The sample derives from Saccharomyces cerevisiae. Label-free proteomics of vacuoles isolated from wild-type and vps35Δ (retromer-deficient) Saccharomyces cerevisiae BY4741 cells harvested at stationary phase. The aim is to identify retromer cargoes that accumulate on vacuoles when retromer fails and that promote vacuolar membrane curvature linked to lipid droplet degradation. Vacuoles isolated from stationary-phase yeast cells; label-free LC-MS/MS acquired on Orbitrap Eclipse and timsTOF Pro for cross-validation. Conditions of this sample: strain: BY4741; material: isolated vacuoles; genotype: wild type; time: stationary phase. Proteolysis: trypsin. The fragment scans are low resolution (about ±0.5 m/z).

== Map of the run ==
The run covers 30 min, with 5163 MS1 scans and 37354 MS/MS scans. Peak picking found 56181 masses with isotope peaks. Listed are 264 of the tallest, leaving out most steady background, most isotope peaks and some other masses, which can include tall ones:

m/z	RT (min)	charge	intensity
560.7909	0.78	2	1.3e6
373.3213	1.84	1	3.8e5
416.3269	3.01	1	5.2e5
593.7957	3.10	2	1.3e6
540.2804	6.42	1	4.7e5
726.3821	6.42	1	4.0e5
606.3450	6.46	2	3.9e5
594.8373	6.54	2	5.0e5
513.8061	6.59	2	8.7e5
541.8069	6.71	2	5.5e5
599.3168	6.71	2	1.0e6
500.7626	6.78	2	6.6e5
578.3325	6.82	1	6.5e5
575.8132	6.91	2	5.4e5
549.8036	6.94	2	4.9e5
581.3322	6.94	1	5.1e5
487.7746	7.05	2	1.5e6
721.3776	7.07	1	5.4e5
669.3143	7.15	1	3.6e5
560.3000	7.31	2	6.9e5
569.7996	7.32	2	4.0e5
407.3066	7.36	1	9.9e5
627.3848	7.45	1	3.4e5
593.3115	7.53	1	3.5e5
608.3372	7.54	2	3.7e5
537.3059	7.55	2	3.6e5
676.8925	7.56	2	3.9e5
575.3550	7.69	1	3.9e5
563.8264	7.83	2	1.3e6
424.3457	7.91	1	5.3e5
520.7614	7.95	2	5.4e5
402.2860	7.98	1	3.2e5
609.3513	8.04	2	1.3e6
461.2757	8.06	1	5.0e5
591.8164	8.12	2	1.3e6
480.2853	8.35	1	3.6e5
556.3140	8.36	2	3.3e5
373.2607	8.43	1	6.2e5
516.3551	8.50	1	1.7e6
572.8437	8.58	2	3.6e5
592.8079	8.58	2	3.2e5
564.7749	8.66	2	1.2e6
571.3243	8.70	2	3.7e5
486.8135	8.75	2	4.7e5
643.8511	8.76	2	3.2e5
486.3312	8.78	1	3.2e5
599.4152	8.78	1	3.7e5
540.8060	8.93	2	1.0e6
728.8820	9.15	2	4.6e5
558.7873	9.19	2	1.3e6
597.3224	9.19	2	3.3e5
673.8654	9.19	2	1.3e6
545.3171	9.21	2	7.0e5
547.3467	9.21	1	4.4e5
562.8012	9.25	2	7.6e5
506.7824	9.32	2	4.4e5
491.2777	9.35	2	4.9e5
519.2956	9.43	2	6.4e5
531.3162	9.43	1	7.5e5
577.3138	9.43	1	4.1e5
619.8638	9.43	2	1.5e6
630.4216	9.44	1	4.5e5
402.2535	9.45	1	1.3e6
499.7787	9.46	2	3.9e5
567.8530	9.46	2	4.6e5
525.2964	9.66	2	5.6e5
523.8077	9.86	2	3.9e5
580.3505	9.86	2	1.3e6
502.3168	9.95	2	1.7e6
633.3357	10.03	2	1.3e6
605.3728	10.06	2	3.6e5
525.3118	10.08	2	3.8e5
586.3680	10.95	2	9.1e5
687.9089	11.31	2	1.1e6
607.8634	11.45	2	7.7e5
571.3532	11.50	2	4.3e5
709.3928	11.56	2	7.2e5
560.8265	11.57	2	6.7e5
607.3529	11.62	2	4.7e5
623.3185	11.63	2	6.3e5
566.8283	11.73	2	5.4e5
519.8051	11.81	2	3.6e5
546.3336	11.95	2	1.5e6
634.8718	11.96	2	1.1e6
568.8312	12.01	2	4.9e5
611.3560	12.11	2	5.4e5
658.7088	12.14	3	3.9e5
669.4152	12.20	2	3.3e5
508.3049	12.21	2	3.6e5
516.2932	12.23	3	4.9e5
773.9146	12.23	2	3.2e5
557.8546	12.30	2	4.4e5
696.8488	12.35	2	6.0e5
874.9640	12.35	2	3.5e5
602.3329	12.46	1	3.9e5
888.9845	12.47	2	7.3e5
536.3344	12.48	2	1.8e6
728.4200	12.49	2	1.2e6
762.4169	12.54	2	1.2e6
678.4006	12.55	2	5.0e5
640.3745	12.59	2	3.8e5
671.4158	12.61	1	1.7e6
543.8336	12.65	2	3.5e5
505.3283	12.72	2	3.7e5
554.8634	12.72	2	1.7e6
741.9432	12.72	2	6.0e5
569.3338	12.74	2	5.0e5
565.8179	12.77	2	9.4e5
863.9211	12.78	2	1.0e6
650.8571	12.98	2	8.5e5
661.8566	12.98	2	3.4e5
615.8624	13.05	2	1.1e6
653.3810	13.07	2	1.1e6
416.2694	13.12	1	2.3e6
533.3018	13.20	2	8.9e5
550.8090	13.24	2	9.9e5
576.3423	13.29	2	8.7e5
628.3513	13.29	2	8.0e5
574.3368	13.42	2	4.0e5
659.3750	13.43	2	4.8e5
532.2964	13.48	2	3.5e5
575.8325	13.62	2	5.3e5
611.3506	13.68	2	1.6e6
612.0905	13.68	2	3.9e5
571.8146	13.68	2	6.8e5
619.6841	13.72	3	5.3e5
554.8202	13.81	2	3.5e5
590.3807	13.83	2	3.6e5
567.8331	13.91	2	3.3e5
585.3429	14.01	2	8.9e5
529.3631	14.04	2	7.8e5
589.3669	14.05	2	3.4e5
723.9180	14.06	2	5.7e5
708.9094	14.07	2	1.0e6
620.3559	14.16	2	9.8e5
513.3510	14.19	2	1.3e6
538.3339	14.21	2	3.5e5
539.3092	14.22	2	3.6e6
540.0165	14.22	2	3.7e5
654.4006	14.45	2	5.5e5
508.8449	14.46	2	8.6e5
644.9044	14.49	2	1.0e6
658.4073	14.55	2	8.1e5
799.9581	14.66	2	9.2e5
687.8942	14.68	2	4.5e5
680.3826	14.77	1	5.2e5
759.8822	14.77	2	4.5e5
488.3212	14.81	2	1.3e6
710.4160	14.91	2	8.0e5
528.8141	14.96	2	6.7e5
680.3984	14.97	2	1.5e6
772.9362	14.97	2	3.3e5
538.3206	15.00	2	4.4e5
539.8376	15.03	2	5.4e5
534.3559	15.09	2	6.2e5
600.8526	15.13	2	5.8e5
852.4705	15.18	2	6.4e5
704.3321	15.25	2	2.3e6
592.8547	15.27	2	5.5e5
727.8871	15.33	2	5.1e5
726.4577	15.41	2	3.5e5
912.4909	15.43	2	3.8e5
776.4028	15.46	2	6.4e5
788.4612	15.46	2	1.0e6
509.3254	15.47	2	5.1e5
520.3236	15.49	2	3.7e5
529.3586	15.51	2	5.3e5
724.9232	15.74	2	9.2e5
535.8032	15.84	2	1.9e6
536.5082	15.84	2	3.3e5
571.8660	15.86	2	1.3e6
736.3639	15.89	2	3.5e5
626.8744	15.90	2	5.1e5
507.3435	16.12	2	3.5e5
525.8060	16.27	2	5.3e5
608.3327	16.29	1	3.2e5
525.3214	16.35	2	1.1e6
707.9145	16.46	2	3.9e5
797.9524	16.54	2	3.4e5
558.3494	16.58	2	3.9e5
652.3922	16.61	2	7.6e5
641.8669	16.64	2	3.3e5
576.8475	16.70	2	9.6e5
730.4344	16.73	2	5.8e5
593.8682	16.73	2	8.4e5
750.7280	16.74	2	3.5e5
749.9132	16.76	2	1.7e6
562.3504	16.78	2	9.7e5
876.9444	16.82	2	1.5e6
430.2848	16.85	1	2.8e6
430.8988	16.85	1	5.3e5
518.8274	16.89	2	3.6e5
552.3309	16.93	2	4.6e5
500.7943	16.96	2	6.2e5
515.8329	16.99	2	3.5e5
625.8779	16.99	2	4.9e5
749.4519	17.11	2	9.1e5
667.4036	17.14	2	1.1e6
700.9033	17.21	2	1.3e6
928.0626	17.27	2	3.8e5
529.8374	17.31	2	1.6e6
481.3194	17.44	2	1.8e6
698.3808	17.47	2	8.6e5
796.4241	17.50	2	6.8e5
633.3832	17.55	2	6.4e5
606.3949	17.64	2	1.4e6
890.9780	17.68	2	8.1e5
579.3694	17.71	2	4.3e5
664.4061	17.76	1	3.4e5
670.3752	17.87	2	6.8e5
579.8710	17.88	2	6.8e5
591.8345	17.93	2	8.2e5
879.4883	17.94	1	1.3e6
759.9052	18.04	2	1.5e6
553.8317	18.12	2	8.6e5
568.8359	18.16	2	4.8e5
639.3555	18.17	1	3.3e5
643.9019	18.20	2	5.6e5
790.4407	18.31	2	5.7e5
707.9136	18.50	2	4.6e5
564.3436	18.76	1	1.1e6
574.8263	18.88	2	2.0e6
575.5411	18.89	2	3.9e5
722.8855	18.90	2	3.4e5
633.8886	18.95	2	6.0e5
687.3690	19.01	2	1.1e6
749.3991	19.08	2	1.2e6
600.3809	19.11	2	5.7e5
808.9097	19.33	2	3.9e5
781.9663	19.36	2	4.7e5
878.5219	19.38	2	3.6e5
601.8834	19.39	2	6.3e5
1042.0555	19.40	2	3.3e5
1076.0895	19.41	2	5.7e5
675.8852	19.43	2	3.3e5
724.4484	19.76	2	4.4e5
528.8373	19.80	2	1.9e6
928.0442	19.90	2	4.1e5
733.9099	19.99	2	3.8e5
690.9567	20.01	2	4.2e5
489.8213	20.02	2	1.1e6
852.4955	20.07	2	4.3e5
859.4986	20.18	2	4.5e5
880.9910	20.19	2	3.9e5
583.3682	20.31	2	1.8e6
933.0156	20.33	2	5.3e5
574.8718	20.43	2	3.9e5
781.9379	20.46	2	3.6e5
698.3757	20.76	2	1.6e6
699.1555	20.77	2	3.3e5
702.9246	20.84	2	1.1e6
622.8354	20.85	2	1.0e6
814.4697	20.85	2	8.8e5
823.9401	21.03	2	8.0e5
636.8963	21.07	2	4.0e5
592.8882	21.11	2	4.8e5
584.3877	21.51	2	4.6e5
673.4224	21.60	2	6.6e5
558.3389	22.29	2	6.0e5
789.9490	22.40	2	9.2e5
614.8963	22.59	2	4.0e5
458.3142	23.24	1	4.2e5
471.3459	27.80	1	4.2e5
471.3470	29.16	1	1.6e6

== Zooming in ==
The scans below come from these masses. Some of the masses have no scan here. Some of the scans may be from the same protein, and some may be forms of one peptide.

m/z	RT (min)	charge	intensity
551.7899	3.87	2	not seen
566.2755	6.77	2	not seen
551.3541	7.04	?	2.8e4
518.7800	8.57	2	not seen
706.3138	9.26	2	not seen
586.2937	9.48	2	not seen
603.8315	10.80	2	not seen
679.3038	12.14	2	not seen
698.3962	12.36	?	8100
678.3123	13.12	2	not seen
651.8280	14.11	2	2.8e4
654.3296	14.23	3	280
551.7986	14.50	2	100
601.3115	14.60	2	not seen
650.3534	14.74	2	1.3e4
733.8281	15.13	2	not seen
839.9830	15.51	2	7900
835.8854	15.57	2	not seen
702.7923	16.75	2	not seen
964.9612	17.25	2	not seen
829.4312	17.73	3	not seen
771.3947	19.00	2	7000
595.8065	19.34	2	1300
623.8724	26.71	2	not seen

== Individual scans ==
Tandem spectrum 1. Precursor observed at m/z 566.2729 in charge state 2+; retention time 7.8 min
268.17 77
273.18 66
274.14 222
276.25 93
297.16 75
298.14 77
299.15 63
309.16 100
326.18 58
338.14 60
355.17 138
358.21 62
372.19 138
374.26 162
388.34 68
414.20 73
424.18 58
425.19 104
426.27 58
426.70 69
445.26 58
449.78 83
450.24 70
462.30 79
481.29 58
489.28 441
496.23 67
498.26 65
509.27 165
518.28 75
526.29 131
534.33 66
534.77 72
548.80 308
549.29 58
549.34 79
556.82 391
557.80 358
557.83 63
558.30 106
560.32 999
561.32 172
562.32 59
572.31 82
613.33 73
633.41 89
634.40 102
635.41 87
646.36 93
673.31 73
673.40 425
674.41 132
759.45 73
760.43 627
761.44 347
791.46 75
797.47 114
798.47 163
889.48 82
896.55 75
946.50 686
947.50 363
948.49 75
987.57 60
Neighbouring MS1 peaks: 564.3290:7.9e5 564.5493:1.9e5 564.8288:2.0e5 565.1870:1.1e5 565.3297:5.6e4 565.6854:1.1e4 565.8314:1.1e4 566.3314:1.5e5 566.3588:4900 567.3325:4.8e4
Assignments: [(355.17, "b4-NH3"), (372.19, "b4"), (374.26, "y3"), (445.26, "y8^2"), (489.28, "y4"), (556.82, "p-H2O^2"), (560.32, "y5"), (561.32, "y5 M+1"), (572.31, "b6"), (673.40, "y6"), (674.41, "y6 M+1"), (760.43, "y7"), (761.44, "y7 M+1"), (889.48, "y8"), (946.50, "y9"), (947.50, "y9 M+1")]
Assignment: GQGESLADQAR, probability 99%
Source protein: 12 kDa heat shock protein (HSP12, P22943)

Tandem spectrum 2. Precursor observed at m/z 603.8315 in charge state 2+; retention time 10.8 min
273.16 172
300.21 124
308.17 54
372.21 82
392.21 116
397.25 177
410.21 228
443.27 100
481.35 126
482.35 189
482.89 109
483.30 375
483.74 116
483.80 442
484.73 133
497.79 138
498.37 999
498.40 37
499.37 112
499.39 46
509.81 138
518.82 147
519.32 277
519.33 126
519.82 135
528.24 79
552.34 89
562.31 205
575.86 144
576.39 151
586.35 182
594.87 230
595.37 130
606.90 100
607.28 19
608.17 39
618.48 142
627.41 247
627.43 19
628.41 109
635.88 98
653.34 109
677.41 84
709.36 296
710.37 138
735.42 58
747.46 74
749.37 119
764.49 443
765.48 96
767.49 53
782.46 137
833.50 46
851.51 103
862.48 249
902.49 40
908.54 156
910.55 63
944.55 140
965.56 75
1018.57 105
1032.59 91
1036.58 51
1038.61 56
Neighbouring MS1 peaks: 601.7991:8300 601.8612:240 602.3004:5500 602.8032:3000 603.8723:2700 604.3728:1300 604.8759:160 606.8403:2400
Assignments: [(443.27, "b6"), (481.35, "y4-NH3"), (483.30, "y9^2"), (498.37, "y4"), (518.82, "y10^2"), (552.34, "a7"), (562.31, "b7-H2O"), (594.87, "p-H2O^2"), (627.41, "y5"), (709.36, "b8"), (710.37, "b8 M+1"), (747.46, "y6-NH3"), (764.49, "y6"), (765.48, "y6 M+1"), (833.50, "y7-H2O"), (851.51, "y7"), (902.49, "b10-NH3"), (908.54, "y8"), (965.56, "y9"), (1018.57, "y10-H2O"), (1032.59, "b11"), (1036.58, "y10")]
Assignment: GLAGGSHEPIIR, probability 90%; GLAGGSHEPLIR, probability 10%
Source protein: Medium-chain fatty acid ethyl ester synthase/esterase 2 (EHT1, P38295) (or a close relative)

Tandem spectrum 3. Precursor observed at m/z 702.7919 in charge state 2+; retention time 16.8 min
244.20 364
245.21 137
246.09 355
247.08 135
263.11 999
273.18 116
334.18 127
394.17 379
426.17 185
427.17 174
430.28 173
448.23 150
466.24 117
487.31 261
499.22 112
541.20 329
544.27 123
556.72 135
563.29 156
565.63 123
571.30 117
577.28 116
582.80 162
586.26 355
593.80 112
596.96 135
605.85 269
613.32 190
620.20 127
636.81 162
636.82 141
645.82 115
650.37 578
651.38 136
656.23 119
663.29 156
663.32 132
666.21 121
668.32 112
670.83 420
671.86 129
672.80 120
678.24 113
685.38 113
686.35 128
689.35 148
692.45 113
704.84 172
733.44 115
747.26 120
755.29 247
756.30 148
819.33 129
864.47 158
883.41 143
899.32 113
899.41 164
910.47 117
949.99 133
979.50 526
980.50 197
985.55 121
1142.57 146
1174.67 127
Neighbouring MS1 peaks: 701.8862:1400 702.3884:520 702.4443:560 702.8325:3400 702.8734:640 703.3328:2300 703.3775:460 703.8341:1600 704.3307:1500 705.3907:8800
Assignments: [(244.20, "y2"), (263.11, "b2"), (426.17, "b3"), (430.28, "y3"), (487.31, "y4"), (541.20, "b4"), (650.37, "y5"), (651.38, "y5 M+1"), (656.23, "b5"), (755.29, "b6"), (756.30, "b6 M+1"), (864.47, "y7"), (979.50, "y8"), (980.50, "y8 M+1"), (1142.57, "y9")]
Assignment: DM[Oxidation]YDDVYGWPK, probability 99%
Source protein: Glutamine synthetase (GLN1, P32288)

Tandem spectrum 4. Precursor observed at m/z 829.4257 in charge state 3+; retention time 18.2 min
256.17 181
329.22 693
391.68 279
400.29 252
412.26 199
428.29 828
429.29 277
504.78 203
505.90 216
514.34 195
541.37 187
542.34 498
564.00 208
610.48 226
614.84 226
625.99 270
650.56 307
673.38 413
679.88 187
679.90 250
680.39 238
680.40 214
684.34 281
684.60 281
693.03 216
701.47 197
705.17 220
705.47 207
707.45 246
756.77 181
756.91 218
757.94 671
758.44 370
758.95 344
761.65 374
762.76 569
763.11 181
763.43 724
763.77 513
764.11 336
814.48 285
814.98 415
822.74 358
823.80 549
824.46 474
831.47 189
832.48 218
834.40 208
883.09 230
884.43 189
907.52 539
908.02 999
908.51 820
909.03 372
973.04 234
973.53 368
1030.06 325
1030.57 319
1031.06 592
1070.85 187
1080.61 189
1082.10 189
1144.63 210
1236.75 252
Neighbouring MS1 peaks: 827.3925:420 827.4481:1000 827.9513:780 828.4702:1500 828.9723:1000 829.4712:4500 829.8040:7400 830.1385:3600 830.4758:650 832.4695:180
Assignments: [(329.22, "b3"), (400.29, "a4"), (428.29, "b4"), (429.29, "b4 M+1"), (505.90, "y15^3"), (514.34, "a5"), (541.37, "y5"), (542.34, "b5"), (673.38, "b6"), (679.90, "y13^2"), (757.94, "y15^2"), (762.76, "y22^3"), (814.48, "y16^2"), (823.80, "p-H2O^3"), (831.47, "a8"), (907.52, "y18^2"), (973.04, "y19^2"), (1030.06, "y20^2"), (1070.85, "b21^2 or y21-H2O^2")]
Assignment: TVQVNMGELGVPNGSLPDHPPTVK, probability 90%
Source protein: Medium-chain fatty acid ethyl ester synthase/esterase 2 (EHT1, P38295)

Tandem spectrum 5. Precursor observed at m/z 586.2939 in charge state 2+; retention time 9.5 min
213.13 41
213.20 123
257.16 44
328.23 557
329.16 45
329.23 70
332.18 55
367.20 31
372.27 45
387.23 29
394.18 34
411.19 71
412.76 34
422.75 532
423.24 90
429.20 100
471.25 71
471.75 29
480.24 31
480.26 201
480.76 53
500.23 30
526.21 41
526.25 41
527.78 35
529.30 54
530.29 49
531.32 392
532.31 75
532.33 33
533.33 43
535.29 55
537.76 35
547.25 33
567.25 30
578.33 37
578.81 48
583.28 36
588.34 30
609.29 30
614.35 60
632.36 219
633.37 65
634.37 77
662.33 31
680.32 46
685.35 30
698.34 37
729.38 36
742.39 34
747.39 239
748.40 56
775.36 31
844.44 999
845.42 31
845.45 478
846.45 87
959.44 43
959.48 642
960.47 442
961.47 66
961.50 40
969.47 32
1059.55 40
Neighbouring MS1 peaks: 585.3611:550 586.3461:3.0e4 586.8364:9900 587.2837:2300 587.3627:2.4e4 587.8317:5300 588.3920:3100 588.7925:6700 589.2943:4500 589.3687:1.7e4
Assignments: [(213.20, "b2"), (328.23, "b3"), (422.75, "y8^2"), (480.26, "y9^2"), (531.32, "y5"), (532.31, "y5 M+1"), (614.35, "y6-H2O"), (632.36, "y6"), (633.37, "y6 M+1"), (729.38, "y7-H2O"), (747.39, "y7"), (748.40, "y7 M+1"), (844.44, "y8"), (845.42, "y8 M+1"), (959.48, "y9"), (960.47, "y9 M+1")]
Assignment: LVDPDTPDTAK, probability 99%
Source protein: Beta-glucan synthesis-associated protein KRE6 (KRE6, P32486)

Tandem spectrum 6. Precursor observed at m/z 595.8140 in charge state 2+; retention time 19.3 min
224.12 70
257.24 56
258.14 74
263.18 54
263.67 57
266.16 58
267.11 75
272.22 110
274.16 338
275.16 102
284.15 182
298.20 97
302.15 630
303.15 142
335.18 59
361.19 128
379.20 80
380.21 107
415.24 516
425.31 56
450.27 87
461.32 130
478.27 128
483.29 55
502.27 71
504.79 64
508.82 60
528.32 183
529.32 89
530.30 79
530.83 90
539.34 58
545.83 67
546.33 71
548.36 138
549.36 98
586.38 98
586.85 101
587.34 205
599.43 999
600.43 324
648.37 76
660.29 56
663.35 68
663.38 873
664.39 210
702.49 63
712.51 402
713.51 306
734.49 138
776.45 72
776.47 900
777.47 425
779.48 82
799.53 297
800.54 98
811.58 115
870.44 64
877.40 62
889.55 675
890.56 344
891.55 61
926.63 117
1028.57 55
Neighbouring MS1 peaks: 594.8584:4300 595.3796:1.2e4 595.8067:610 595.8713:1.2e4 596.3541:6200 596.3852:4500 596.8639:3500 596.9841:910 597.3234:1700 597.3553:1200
Assignments: [(257.24, "y2-H2O"), (258.14, "y2-NH3"), (274.16, "a2"), (284.15, "b2-H2O"), (302.15, "b2"), (415.24, "b3"), (461.32, "y3"), (528.32, "b4"), (548.36, "y4"), (586.85, "p-H2O^2"), (663.38, "y5"), (664.39, "y5 M+1"), (776.47, "y6"), (777.47, "y6 M+1"), (889.55, "y7"), (890.56, "y7 M+1")]
Assignment: DWLIDSWKK, probability 99%
Source protein: Medium-chain fatty acid ethyl ester synthase/esterase 2 (EHT1, P38295)

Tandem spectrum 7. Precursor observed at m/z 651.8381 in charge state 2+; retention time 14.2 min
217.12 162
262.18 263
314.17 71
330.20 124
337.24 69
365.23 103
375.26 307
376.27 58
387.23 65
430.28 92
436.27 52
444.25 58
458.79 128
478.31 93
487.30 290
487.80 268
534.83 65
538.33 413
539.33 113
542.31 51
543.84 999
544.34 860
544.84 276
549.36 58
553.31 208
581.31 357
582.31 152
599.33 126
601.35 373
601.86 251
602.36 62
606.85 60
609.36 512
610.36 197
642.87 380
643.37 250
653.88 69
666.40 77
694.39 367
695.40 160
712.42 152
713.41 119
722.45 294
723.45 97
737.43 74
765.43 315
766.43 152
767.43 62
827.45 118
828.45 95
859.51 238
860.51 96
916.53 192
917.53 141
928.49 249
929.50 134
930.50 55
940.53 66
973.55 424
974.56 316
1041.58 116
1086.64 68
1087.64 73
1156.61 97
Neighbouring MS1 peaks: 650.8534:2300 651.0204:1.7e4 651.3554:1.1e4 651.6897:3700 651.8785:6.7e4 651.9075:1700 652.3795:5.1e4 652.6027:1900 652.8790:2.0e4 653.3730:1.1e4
Assignments: [(217.12, "b2"), (262.18, "y2"), (330.20, "b3"), (375.26, "y3"), (376.27, "y3 M+1"), (387.23, "b4"), (430.28, "y7^2"), (444.25, "b5"), (458.79, "y8^2"), (478.31, "y9-H2O^2"), (487.30, "y9^2"), (534.83, "y10-H2O^2"), (538.33, "y4"), (539.33, "y4 M+1"), (543.84, "y10^2"), (553.31, "a6"), (581.31, "b6"), (582.31, "b6 M+1"), (601.35, "y11^2"), (609.36, "y5"), (610.36, "y5 M+1"), (642.87, "p-H2O^2"), (666.40, "a7"), (694.39, "b7"), (695.40, "b7 M+1"), (722.45, "y6"), (723.45, "y6 M+1"), (737.43, "a8"), (765.43, "b8"), (766.43, "b8 M+1"), (859.51, "y7"), (860.51, "y7 M+1"), (916.53, "y8"), (917.53, "y8 M+1"), (928.49, "b9"), (929.50, "b9 M+1"), (973.55, "y9"), (974.56, "y9 M+1"), (1041.58, "b10"), (1086.64, "y10"), (1156.61, "b11")]
Assignment: TDLGGHLAYLDK, probability 99%
Source protein: Medium-chain fatty acid ethyl ester synthase/esterase 2 (EHT1, P38295)

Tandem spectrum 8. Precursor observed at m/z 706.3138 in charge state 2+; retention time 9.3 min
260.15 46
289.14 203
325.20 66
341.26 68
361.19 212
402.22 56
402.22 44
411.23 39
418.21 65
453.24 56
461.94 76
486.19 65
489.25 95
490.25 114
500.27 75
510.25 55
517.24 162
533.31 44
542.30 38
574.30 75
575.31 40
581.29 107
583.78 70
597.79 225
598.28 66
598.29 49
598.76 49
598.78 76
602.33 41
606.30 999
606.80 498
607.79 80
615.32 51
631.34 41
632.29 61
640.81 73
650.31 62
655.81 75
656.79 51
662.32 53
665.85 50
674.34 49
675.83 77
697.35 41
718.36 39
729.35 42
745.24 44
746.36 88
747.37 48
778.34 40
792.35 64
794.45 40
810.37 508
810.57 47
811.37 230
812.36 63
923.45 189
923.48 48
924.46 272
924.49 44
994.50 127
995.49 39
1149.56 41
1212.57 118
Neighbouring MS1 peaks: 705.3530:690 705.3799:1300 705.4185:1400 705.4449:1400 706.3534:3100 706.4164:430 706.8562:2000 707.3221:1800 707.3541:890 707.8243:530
Assignments: [(361.19, "b3"), (418.21, "b4"), (489.25, "b5"), (510.25, "y4"), (517.24, "y10-H2O^2"), (574.30, "a6"), (581.29, "y5"), (602.33, "b6"), (606.30, "y11^2"), (655.81, "y12^2"), (697.35, "p-H2O^2"), (792.35, "y7-H2O"), (810.37, "y7"), (923.45, "y8"), (994.50, "y9"), (995.49, "y9 M+1")]
Assignment: TVC[Carbamidomethyl]GAIDNADM[Oxidation]TK, probability 99%
Source protein: Glutamine synthetase (GLN1, P32288)

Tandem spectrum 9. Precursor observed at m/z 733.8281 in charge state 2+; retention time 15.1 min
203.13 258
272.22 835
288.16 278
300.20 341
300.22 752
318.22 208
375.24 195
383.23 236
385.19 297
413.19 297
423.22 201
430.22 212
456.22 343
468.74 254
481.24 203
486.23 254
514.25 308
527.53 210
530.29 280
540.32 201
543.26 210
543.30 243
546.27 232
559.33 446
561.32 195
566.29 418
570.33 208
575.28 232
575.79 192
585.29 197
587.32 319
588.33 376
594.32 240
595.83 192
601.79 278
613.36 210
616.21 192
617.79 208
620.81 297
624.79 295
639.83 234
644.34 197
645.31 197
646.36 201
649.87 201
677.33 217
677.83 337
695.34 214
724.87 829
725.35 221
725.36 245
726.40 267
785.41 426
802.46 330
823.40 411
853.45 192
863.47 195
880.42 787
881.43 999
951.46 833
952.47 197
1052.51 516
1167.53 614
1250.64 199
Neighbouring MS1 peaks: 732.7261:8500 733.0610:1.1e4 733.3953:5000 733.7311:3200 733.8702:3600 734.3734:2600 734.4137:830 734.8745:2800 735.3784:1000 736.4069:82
Assignments: [(272.22, "a2"), (300.22, "b2"), (559.33, "a5"), (566.29, "y4"), (587.32, "b5"), (644.34, "b6"), (677.33, "y5-H2O or y11^2"), (695.34, "y5"), (724.87, "p-H2O^2"), (823.40, "y6"), (880.42, "y7"), (951.46, "y8"), (952.47, "y8 M+1"), (1052.51, "y9"), (1167.53, "y10")]
Assignment: LWDTAGQEEFDR, probability 99%
Source protein: GTP-binding protein RHO3 (RHO3, Q00245)

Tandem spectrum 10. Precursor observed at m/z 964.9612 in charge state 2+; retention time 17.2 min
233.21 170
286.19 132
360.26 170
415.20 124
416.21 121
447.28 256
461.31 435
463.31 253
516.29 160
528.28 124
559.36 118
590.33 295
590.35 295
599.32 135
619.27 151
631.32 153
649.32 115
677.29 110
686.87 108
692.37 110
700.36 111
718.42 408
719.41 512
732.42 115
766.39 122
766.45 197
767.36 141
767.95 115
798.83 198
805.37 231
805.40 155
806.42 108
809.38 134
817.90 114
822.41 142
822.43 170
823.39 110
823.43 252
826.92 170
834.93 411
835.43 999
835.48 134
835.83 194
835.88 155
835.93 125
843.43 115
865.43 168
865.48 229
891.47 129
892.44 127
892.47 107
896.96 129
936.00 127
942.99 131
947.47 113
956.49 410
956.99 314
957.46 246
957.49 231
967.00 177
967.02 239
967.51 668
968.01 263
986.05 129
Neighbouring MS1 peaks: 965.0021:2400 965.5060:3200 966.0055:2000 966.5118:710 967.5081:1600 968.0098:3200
Assignments: [(233.21, "a2"), (360.26, "y3"), (461.31, "y4"), (590.33, "y5"), (700.36, "y6-H2O"), (718.42, "y6"), (805.37, "b7-NH3"), (822.43, "b7"), (823.39, "b7 M+1"), (834.93, "y14^2"), (865.48, "y7"), (891.47, "y15^2")]
Assignment: FIGQDNFNQFQETVNK, probability 99%
Source protein: Protein transport protein YIF1 (YIF1, P53845)

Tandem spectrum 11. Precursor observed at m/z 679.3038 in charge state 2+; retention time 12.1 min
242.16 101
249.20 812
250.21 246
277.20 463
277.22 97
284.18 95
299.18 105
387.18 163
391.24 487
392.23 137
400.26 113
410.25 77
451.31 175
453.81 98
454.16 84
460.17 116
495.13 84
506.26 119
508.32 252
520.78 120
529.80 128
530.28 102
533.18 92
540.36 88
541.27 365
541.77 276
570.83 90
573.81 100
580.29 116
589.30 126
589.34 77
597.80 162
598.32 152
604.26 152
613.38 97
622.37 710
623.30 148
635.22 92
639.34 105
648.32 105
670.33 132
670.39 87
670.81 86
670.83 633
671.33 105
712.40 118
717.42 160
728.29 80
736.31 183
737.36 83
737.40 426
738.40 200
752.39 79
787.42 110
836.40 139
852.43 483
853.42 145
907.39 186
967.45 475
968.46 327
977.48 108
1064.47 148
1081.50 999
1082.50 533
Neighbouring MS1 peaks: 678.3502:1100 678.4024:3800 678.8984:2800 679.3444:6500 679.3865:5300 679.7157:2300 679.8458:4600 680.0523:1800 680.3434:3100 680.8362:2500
Assignments: [(249.20, "a2"), (277.20, "b2"), (391.24, "b3"), (392.23, "b3 M+1"), (451.31, "y3"), (506.26, "b4"), (508.32, "y4"), (541.27, "y9^2"), (597.80, "y10^2"), (604.26, "b5-NH3"), (622.37, "y5"), (623.30, "y5 M+1"), (670.33, "p-H2O^2"), (736.31, "b6"), (737.40, "y6"), (738.40, "y6 M+1"), (852.43, "y7"), (853.42, "y7 M+1"), (907.39, "b8"), (967.45, "y8"), (968.46, "y8 M+1"), (1064.47, "y9-NH3"), (1081.50, "y9"), (1082.50, "y9 M+1")]
Assignment: YLNDDDNGYIR, probability 99%
Source protein: Beta-glucan synthesis-associated protein KRE6 (KRE6, P32486) (or a close relative)

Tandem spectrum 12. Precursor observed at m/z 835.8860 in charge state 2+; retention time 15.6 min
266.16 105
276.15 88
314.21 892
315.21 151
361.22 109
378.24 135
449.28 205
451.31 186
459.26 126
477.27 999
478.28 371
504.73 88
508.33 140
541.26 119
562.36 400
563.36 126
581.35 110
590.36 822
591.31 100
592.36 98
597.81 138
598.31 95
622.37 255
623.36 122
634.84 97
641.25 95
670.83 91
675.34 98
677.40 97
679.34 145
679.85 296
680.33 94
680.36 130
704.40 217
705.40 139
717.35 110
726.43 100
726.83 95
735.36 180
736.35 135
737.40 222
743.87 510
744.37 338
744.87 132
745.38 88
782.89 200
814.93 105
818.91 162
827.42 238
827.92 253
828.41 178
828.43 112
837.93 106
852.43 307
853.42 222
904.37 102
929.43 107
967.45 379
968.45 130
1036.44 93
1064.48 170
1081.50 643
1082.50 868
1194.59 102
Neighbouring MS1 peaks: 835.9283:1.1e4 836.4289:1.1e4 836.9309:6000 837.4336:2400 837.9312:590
Compared with scan 11, the neutral mass is about 313.16 Da heavier. The peaks in common include that scan's y4, y5, y6, y7, y8, y9, y9^2 and y10^2. Shifted by that mass: that scan's b2 to 590.36 (b5 here), b3 to 704.40 (b6 here).
Assignments: [(314.21, "b3"), (449.28, "a4"), (451.31, "y3"), (459.26, "b4-H2O"), (477.27, "b4"), (478.28, "b4 M+1"), (508.33, "y4"), (541.26, "y9^2"), (562.36, "a5"), (590.36, "b5"), (591.31, "b5 M+1"), (597.81, "y10^2"), (622.37, "y5"), (623.36, "y5 M+1"), (679.34, "y11^2"), (704.40, "b6"), (737.40, "y6"), (743.87, "y12^2"), (852.43, "y7"), (967.45, "y8"), (968.45, "y8 M+1"), (1064.48, "y9-NH3"), (1081.50, "y9"), (1194.59, "y10")]
Assignment: AIEYLNDDDNGYIR, probability 99%
Source protein: Beta-glucan synthesis-associated protein KRE6 (KRE6, P32486) (or a close relative)

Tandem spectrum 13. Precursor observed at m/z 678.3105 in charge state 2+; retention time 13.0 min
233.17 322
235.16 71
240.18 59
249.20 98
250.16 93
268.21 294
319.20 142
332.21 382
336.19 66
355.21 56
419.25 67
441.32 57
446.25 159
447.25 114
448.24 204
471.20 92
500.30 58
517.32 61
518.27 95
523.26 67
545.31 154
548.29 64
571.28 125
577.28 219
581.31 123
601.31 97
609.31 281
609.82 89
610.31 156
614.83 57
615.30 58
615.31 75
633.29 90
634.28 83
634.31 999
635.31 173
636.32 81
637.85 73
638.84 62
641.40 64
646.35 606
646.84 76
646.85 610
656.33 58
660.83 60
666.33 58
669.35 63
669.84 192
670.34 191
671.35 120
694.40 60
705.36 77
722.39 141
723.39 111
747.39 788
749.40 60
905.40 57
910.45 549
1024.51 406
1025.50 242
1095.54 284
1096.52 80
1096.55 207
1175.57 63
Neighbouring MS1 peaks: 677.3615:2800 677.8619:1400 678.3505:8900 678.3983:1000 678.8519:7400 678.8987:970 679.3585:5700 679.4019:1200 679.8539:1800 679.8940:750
Assignments: [(233.17, "a2"), (319.20, "y3"), (332.21, "b3"), (446.25, "b4"), (448.24, "y4"), (548.29, "y10^2"), (577.28, "y5"), (581.31, "a5"), (609.31, "b5"), (634.31, "y6"), (635.31, "y6 M+1"), (669.35, "p-H2O^2"), (694.40, "a6"), (705.36, "b6-NH3"), (722.39, "b6"), (747.39, "y7"), (910.45, "y8"), (1024.51, "y9"), (1025.50, "y9 M+1"), (1095.54, "y10"), (1096.52, "y10 M+1")]
Assignment: M[Oxidation]LANYLGEEGDK, probability 99%
Source protein: Medium-chain fatty acid ethyl ester synthase/esterase 2 (EHT1, P38295)

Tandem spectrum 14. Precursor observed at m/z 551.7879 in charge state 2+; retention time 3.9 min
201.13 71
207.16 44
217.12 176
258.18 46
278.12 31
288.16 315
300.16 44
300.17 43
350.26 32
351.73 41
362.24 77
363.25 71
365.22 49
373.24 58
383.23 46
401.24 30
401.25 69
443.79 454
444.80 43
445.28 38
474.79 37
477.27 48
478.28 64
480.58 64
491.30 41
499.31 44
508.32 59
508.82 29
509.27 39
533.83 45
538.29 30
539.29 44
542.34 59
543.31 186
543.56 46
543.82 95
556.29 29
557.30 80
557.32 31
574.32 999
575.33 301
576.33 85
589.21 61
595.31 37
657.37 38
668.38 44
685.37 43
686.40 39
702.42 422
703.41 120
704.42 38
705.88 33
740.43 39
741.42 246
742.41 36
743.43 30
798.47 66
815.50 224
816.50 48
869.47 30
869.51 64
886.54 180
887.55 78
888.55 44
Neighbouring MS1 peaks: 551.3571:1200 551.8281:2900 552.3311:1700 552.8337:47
Assignments: [(217.12, "b2"), (258.18, "y2-NH3"), (288.16, "b3"), (362.24, "y3"), (373.24, "a4"), (383.23, "b4-H2O"), (401.25, "b4"), (443.79, "y8^2"), (477.27, "y4"), (556.29, "y5-H2O"), (557.30, "y5-NH3"), (574.32, "y5"), (575.33, "y5 M+1"), (685.37, "y6-NH3"), (702.42, "y6"), (703.41, "y6 M+1"), (741.42, "b7"), (742.41, "b7 M+1"), (798.47, "y7-NH3"), (815.50, "y7"), (816.50, "y7 M+1"), (869.51, "y8-NH3"), (886.54, "y8"), (887.55, "y8 M+1")]
Assignment: SEALKPDSQK, probability 99%
Source protein: 12 kDa heat shock protein (HSP12, P22943)

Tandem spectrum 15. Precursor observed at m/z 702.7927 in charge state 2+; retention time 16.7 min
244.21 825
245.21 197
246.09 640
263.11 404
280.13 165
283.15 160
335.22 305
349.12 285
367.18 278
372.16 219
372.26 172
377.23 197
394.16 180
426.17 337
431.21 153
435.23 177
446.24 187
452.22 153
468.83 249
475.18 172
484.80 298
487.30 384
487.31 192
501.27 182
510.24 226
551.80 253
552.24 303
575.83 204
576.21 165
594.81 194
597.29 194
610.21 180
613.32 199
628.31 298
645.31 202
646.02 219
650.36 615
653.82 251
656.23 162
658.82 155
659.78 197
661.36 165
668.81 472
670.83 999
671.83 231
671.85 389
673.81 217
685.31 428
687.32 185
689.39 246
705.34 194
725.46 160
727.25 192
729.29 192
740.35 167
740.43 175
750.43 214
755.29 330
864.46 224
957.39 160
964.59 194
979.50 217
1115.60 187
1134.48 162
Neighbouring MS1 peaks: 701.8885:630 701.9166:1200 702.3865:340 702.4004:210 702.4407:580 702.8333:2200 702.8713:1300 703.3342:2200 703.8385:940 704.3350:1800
The same precursor as scan 3 and at about the same time. Recurring here: scan 3's b3, b5, b6, y2, y4, y5, y7 and y8.
Assignments: [(244.21, "y2"), (263.11, "b2"), (426.17, "b3"), (487.30, "y4"), (645.31, "y10^2"), (650.36, "y5"), (656.23, "b5"), (727.25, "a6"), (755.29, "b6"), (864.46, "y7"), (957.39, "b8-H2O"), (979.50, "y8")]
Assignment: DM[Oxidation]YDDVYGWPK, probability 99%
Source protein: Glutamine synthetase (GLN1, P32288)

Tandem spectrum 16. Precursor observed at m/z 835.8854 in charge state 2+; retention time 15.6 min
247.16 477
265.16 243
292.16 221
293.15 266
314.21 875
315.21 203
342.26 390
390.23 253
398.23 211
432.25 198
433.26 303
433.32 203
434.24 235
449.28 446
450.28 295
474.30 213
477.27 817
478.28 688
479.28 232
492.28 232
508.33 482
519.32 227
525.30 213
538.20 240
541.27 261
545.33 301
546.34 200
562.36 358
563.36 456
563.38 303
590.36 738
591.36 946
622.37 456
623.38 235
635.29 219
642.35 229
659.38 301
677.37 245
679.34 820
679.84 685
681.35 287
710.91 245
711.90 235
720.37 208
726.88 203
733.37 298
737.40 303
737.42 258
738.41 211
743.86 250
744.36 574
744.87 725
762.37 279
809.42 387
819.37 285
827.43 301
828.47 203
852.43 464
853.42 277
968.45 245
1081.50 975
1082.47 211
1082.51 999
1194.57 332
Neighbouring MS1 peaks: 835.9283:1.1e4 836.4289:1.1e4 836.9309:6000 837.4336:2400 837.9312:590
Same precursor as scan 12 and at about the same time. The peaks in common include that scan's y5, y6, y7, y9, y9^2, y10, y11^2 and y12^2.
Assignments: [(314.21, "b3"), (433.26, "y3-H2O"), (449.28, "a4"), (477.27, "b4"), (508.33, "y4"), (541.27, "y9^2"), (562.36, "a5"), (590.36, "b5"), (622.37, "y5"), (623.38, "y5 M+1"), (679.34, "y11^2"), (720.37, "y6-NH3"), (737.40, "y6"), (743.86, "y12^2"), (819.37, "b7"), (852.43, "y7"), (853.42, "y7 M+1"), (1081.50, "y9"), (1082.47, "y9 M+1"), (1194.57, "y10")]
Assignment: AIEYLNDDDNGYIR, probability 99%
Source protein: Beta-glucan synthesis-associated protein KRE6 (KRE6, P32486) (or a close relative)

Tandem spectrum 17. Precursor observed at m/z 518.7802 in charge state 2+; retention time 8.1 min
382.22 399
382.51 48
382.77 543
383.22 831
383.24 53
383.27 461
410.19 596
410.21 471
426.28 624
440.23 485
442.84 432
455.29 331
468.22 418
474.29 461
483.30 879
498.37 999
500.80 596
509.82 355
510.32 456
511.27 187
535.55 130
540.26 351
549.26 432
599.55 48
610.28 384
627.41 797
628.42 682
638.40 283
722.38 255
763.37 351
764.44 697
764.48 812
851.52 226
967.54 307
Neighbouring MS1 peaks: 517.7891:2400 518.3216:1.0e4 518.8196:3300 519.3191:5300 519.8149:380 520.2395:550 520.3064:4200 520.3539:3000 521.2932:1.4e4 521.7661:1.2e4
Relative to scan 2, this peptide measures about 170.10 Da lighter. Shared peaks include that scan's y4, y5, y6, y7 and y9^2.
Assignments: [(382.77, "y6^2"), (410.19, "b5"), (426.28, "y7^2"), (483.30, "y9^2"), (498.37, "y4"), (509.82, "p-H2O^2"), (627.41, "y5"), (764.48, "y6"), (851.52, "y7")]
Assignment: AGGSHEPIIR, probability 90%; AGGSHEPLIR, probability 10%
Source protein: Medium-chain fatty acid ethyl ester synthase/esterase 2 (EHT1, P38295) (or a close relative)

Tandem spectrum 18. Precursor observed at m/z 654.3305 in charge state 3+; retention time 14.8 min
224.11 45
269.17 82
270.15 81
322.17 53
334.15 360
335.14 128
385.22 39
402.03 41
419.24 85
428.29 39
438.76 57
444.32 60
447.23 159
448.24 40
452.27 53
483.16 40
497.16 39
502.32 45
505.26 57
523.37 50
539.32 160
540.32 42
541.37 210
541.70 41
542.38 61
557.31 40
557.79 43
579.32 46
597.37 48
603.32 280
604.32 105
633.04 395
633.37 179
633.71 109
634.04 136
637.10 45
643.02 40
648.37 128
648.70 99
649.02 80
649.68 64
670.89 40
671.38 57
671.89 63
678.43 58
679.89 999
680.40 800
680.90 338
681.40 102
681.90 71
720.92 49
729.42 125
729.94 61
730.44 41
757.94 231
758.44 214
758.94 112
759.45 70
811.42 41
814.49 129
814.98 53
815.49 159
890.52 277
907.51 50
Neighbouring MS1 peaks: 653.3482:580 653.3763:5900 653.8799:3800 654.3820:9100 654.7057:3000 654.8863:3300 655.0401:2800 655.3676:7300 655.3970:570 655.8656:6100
Against scan 4, the neutral mass is about 525.29 Da lighter. Shared peaks include scan 4's y5, y13^2, y15^2 and y18^2.
Assignments: [(334.15, "b3"), (419.24, "a4"), (444.32, "y4"), (447.23, "b4"), (448.24, "b4 M+1"), (502.32, "y9^2"), (523.37, "y5-H2O"), (541.37, "y5"), (603.32, "b6"), (604.32, "b6 M+1"), (633.37, "b13-H2O^2"), (648.37, "p-H2O^3"), (678.43, "y6"), (679.89, "y13^2"), (729.42, "y14^2"), (757.94, "y15^2"), (814.49, "b8 or y16^2"), (890.52, "y8"), (907.51, "y18^2")]
Assignment: M[Oxidation]GELGVPNGSLPDHPPTVK, probability 99%
Source protein: Medium-chain fatty acid ethyl ester synthase/esterase 2 (EHT1, P38295)

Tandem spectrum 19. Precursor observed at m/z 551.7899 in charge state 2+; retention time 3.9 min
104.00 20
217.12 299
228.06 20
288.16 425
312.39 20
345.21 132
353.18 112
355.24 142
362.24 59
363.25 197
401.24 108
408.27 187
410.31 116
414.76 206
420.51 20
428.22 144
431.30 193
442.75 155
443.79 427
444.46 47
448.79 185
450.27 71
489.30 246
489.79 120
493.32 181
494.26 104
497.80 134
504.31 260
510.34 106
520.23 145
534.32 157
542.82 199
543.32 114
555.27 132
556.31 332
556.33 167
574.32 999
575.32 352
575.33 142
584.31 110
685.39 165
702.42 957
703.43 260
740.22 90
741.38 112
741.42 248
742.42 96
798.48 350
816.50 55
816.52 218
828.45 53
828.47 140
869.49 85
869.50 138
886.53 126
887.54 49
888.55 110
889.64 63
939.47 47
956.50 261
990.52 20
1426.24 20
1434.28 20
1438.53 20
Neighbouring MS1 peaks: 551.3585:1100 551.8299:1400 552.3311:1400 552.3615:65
The same precursor as scan 14 and at about the same time. The peaks in common include that scan's b3, b4, b7, y3, y5, y6, y8 and y8^2.
Assignments: [(217.12, "b2"), (288.16, "b3"), (345.21, "y3-NH3"), (362.24, "y3"), (401.24, "b4"), (408.27, "y7^2"), (414.76, "b8^2"), (443.79, "y8^2"), (542.82, "p-H2O^2"), (556.31, "y5-H2O"), (574.32, "y5"), (575.32, "y5 M+1"), (685.39, "y6-NH3"), (702.42, "y6"), (703.43, "y6 M+1"), (741.42, "b7"), (742.42, "b7 M+1"), (798.48, "y7-NH3"), (828.47, "b8"), (869.50, "y8-NH3"), (886.53, "y8"), (887.54, "y8 M+1"), (939.47, "b9-NH3"), (956.50, "b9")]
Assignment: SEALKPDSQK, probability 99%
Source protein: 12 kDa heat shock protein (HSP12, P22943)

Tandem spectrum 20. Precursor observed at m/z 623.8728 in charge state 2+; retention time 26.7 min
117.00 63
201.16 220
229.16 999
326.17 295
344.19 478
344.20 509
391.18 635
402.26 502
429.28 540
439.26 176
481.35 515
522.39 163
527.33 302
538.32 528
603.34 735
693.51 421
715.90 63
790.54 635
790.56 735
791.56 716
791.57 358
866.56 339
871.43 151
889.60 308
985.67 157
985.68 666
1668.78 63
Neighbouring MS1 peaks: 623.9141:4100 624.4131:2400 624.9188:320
Assignments: [(201.16, "a2"), (229.16, "b2"), (326.17, "b3-H2O"), (344.20, "b3"), (429.28, "a4"), (439.26, "b4-H2O"), (481.35, "y4"), (693.51, "y6"), (790.56, "y7")]
Assignment: EVDLPLVVILH, probability 99%
Source protein: Medium-chain fatty acid ethyl ester synthase/esterase 2 (EHT1, P38295)

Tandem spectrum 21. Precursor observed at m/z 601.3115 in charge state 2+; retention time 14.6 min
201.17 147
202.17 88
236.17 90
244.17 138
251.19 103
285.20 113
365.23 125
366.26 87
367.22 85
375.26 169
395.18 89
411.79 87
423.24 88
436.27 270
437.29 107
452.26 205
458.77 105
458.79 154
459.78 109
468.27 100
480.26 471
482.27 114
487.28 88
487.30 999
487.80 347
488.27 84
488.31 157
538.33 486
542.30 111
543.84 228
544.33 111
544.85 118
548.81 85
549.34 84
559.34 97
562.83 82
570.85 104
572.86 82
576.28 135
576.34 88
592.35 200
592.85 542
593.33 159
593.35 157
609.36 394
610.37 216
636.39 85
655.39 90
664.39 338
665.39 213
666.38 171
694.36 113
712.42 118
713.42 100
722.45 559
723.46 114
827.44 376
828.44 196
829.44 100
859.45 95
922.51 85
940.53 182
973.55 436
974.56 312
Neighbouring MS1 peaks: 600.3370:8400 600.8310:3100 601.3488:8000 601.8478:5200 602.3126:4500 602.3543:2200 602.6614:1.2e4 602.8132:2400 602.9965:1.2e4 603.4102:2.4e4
Compared with scan 7, the neutral mass is about 101.05 Da lighter. Recurring here: scan 7's y4, y5, y6, y7, y8^2, y9, y9^2 and y10^2. Moved by the same mass: that scan's b6 to 480.26 (b5 here), b8 to 664.39 (b7 here), b9 to 827.44 (b8 here), b10 to 940.53 (b9 here).
Assignments: [(201.17, "a2"), (244.17, "y2-H2O"), (375.26, "y3"), (458.79, "y8^2"), (480.26, "b5"), (487.30, "y9^2"), (538.33, "y4"), (543.84, "y10^2"), (609.36, "y5"), (664.39, "b7"), (722.45, "y6"), (723.46, "y6 M+1"), (827.44, "b8"), (828.44, "b8 M+1"), (859.45, "y7"), (922.51, "b9-H2O"), (940.53, "b9"), (973.55, "y9"), (974.56, "y9 M+1")]
Assignment: DLGGHLAYLDK, probability 99%
Source protein: Medium-chain fatty acid ethyl ester synthase/esterase 2 (EHT1, P38295)

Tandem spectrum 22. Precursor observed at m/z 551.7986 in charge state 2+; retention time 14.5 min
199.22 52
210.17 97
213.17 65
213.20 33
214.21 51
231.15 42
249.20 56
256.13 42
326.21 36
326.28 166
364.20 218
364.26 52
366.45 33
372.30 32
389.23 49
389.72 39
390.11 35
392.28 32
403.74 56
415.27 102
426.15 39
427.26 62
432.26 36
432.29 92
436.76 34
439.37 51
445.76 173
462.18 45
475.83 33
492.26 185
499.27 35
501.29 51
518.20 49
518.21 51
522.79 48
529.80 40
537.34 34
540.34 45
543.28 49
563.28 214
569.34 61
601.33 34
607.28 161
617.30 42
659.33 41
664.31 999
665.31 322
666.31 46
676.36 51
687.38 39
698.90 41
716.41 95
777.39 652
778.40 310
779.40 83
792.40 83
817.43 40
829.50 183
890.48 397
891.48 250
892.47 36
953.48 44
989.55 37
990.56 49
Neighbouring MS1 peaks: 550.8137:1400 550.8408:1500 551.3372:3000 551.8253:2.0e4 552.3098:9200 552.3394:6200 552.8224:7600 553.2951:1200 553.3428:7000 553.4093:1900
Assignments: [(213.17, "b2"), (326.28, "b3"), (364.20, "y3"), (389.23, "y8^2"), (439.37, "b4"), (445.76, "y9^2"), (492.26, "y5"), (607.28, "y6"), (664.31, "y7"), (665.31, "y7 M+1"), (777.39, "y8"), (778.40, "y8 M+1"), (890.48, "y9"), (891.48, "y9 M+1"), (989.55, "y10")]
Assignment: IVILGDGAC[Carbamidomethyl]GK, probability 65%; LVIIGDGAC[Carbamidomethyl]GK, probability 30%
Source protein: GTP-binding protein RHO3 (RHO3, Q00245) (or a close relative)

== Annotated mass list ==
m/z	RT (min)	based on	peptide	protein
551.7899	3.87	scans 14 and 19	SEALKPDSQK	HSP12
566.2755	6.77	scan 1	GQGESLADQAR	HSP12
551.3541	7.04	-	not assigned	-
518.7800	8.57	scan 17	AGGSHEPIIR	EHT1 (or a close relative)
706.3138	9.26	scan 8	TVC[Carbamidomethyl]GAIDNADM[Oxidation]TK	GLN1
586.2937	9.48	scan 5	LVDPDTPDTAK	KRE6
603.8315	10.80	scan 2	GLAGGSHEPIIR	EHT1 (or a close relative)
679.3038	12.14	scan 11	YLNDDDNGYIR	KRE6 (or a close relative)
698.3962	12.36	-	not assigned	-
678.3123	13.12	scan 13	M[Oxidation]LANYLGEEGDK	EHT1
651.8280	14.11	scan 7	TDLGGHLAYLDK	EHT1
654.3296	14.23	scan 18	M[Oxidation]GELGVPNGSLPDHPPTVK	EHT1
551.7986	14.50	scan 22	IVILGDGAC[Carbamidomethyl]GK (I or L uncertain)	RHO3 (or a close relative)
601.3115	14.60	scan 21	DLGGHLAYLDK	EHT1
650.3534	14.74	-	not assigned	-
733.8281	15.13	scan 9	LWDTAGQEEFDR	RHO3
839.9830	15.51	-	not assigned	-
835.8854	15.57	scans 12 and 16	AIEYLNDDDNGYIR	KRE6 (or a close relative)
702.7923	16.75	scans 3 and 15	DM[Oxidation]YDDVYGWPK	GLN1
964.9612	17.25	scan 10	FIGQDNFNQFQETVNK	YIF1
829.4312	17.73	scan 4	TVQVNMGELGVPNGSLPDHPPTVK	EHT1
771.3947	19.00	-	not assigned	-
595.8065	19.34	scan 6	DWLIDSWKK	EHT1
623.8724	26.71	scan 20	EVDLPLVVILH	EHT1

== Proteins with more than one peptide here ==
- Scans 1, 14 and 19: 2 peptides of 12 kDa heat shock protein (HSP12, P22943). These scans cover residues 14-23 and 69-79 of its 109 residues.
- Scans 2, 4, 6, 7, 13, 17, 18, 20 and 21: 9 peptides of Medium-chain fatty acid ethyl ester synthase/esterase 2 (EHT1, P38295). These scans cover residues 106-114, 162-184, 252-263, 306-329 and 418-429 of its 451 residues. 2 of the peptides could also come from a close relative.
- Scans 3, 8 and 15: 2 peptides of Glutamine synthetase (GLN1, P32288). These scans cover residues 138-148 and 351-363 of its 370 residues.
- Scans 5, 11, 12 and 16: 3 peptides of Beta-glucan synthesis-associated protein KRE6 (KRE6, P32486). These scans cover residues 306-316 and 580-593 of its 720 residues. 2 of the peptides could also come from a close relative.
- Scans 9 and 22: 2 peptides of GTP-binding protein RHO3 (RHO3, Q00245). These scans cover residues 19-29 and 68-79 of its 231 residues. 1 of the peptides could also come from a close relative.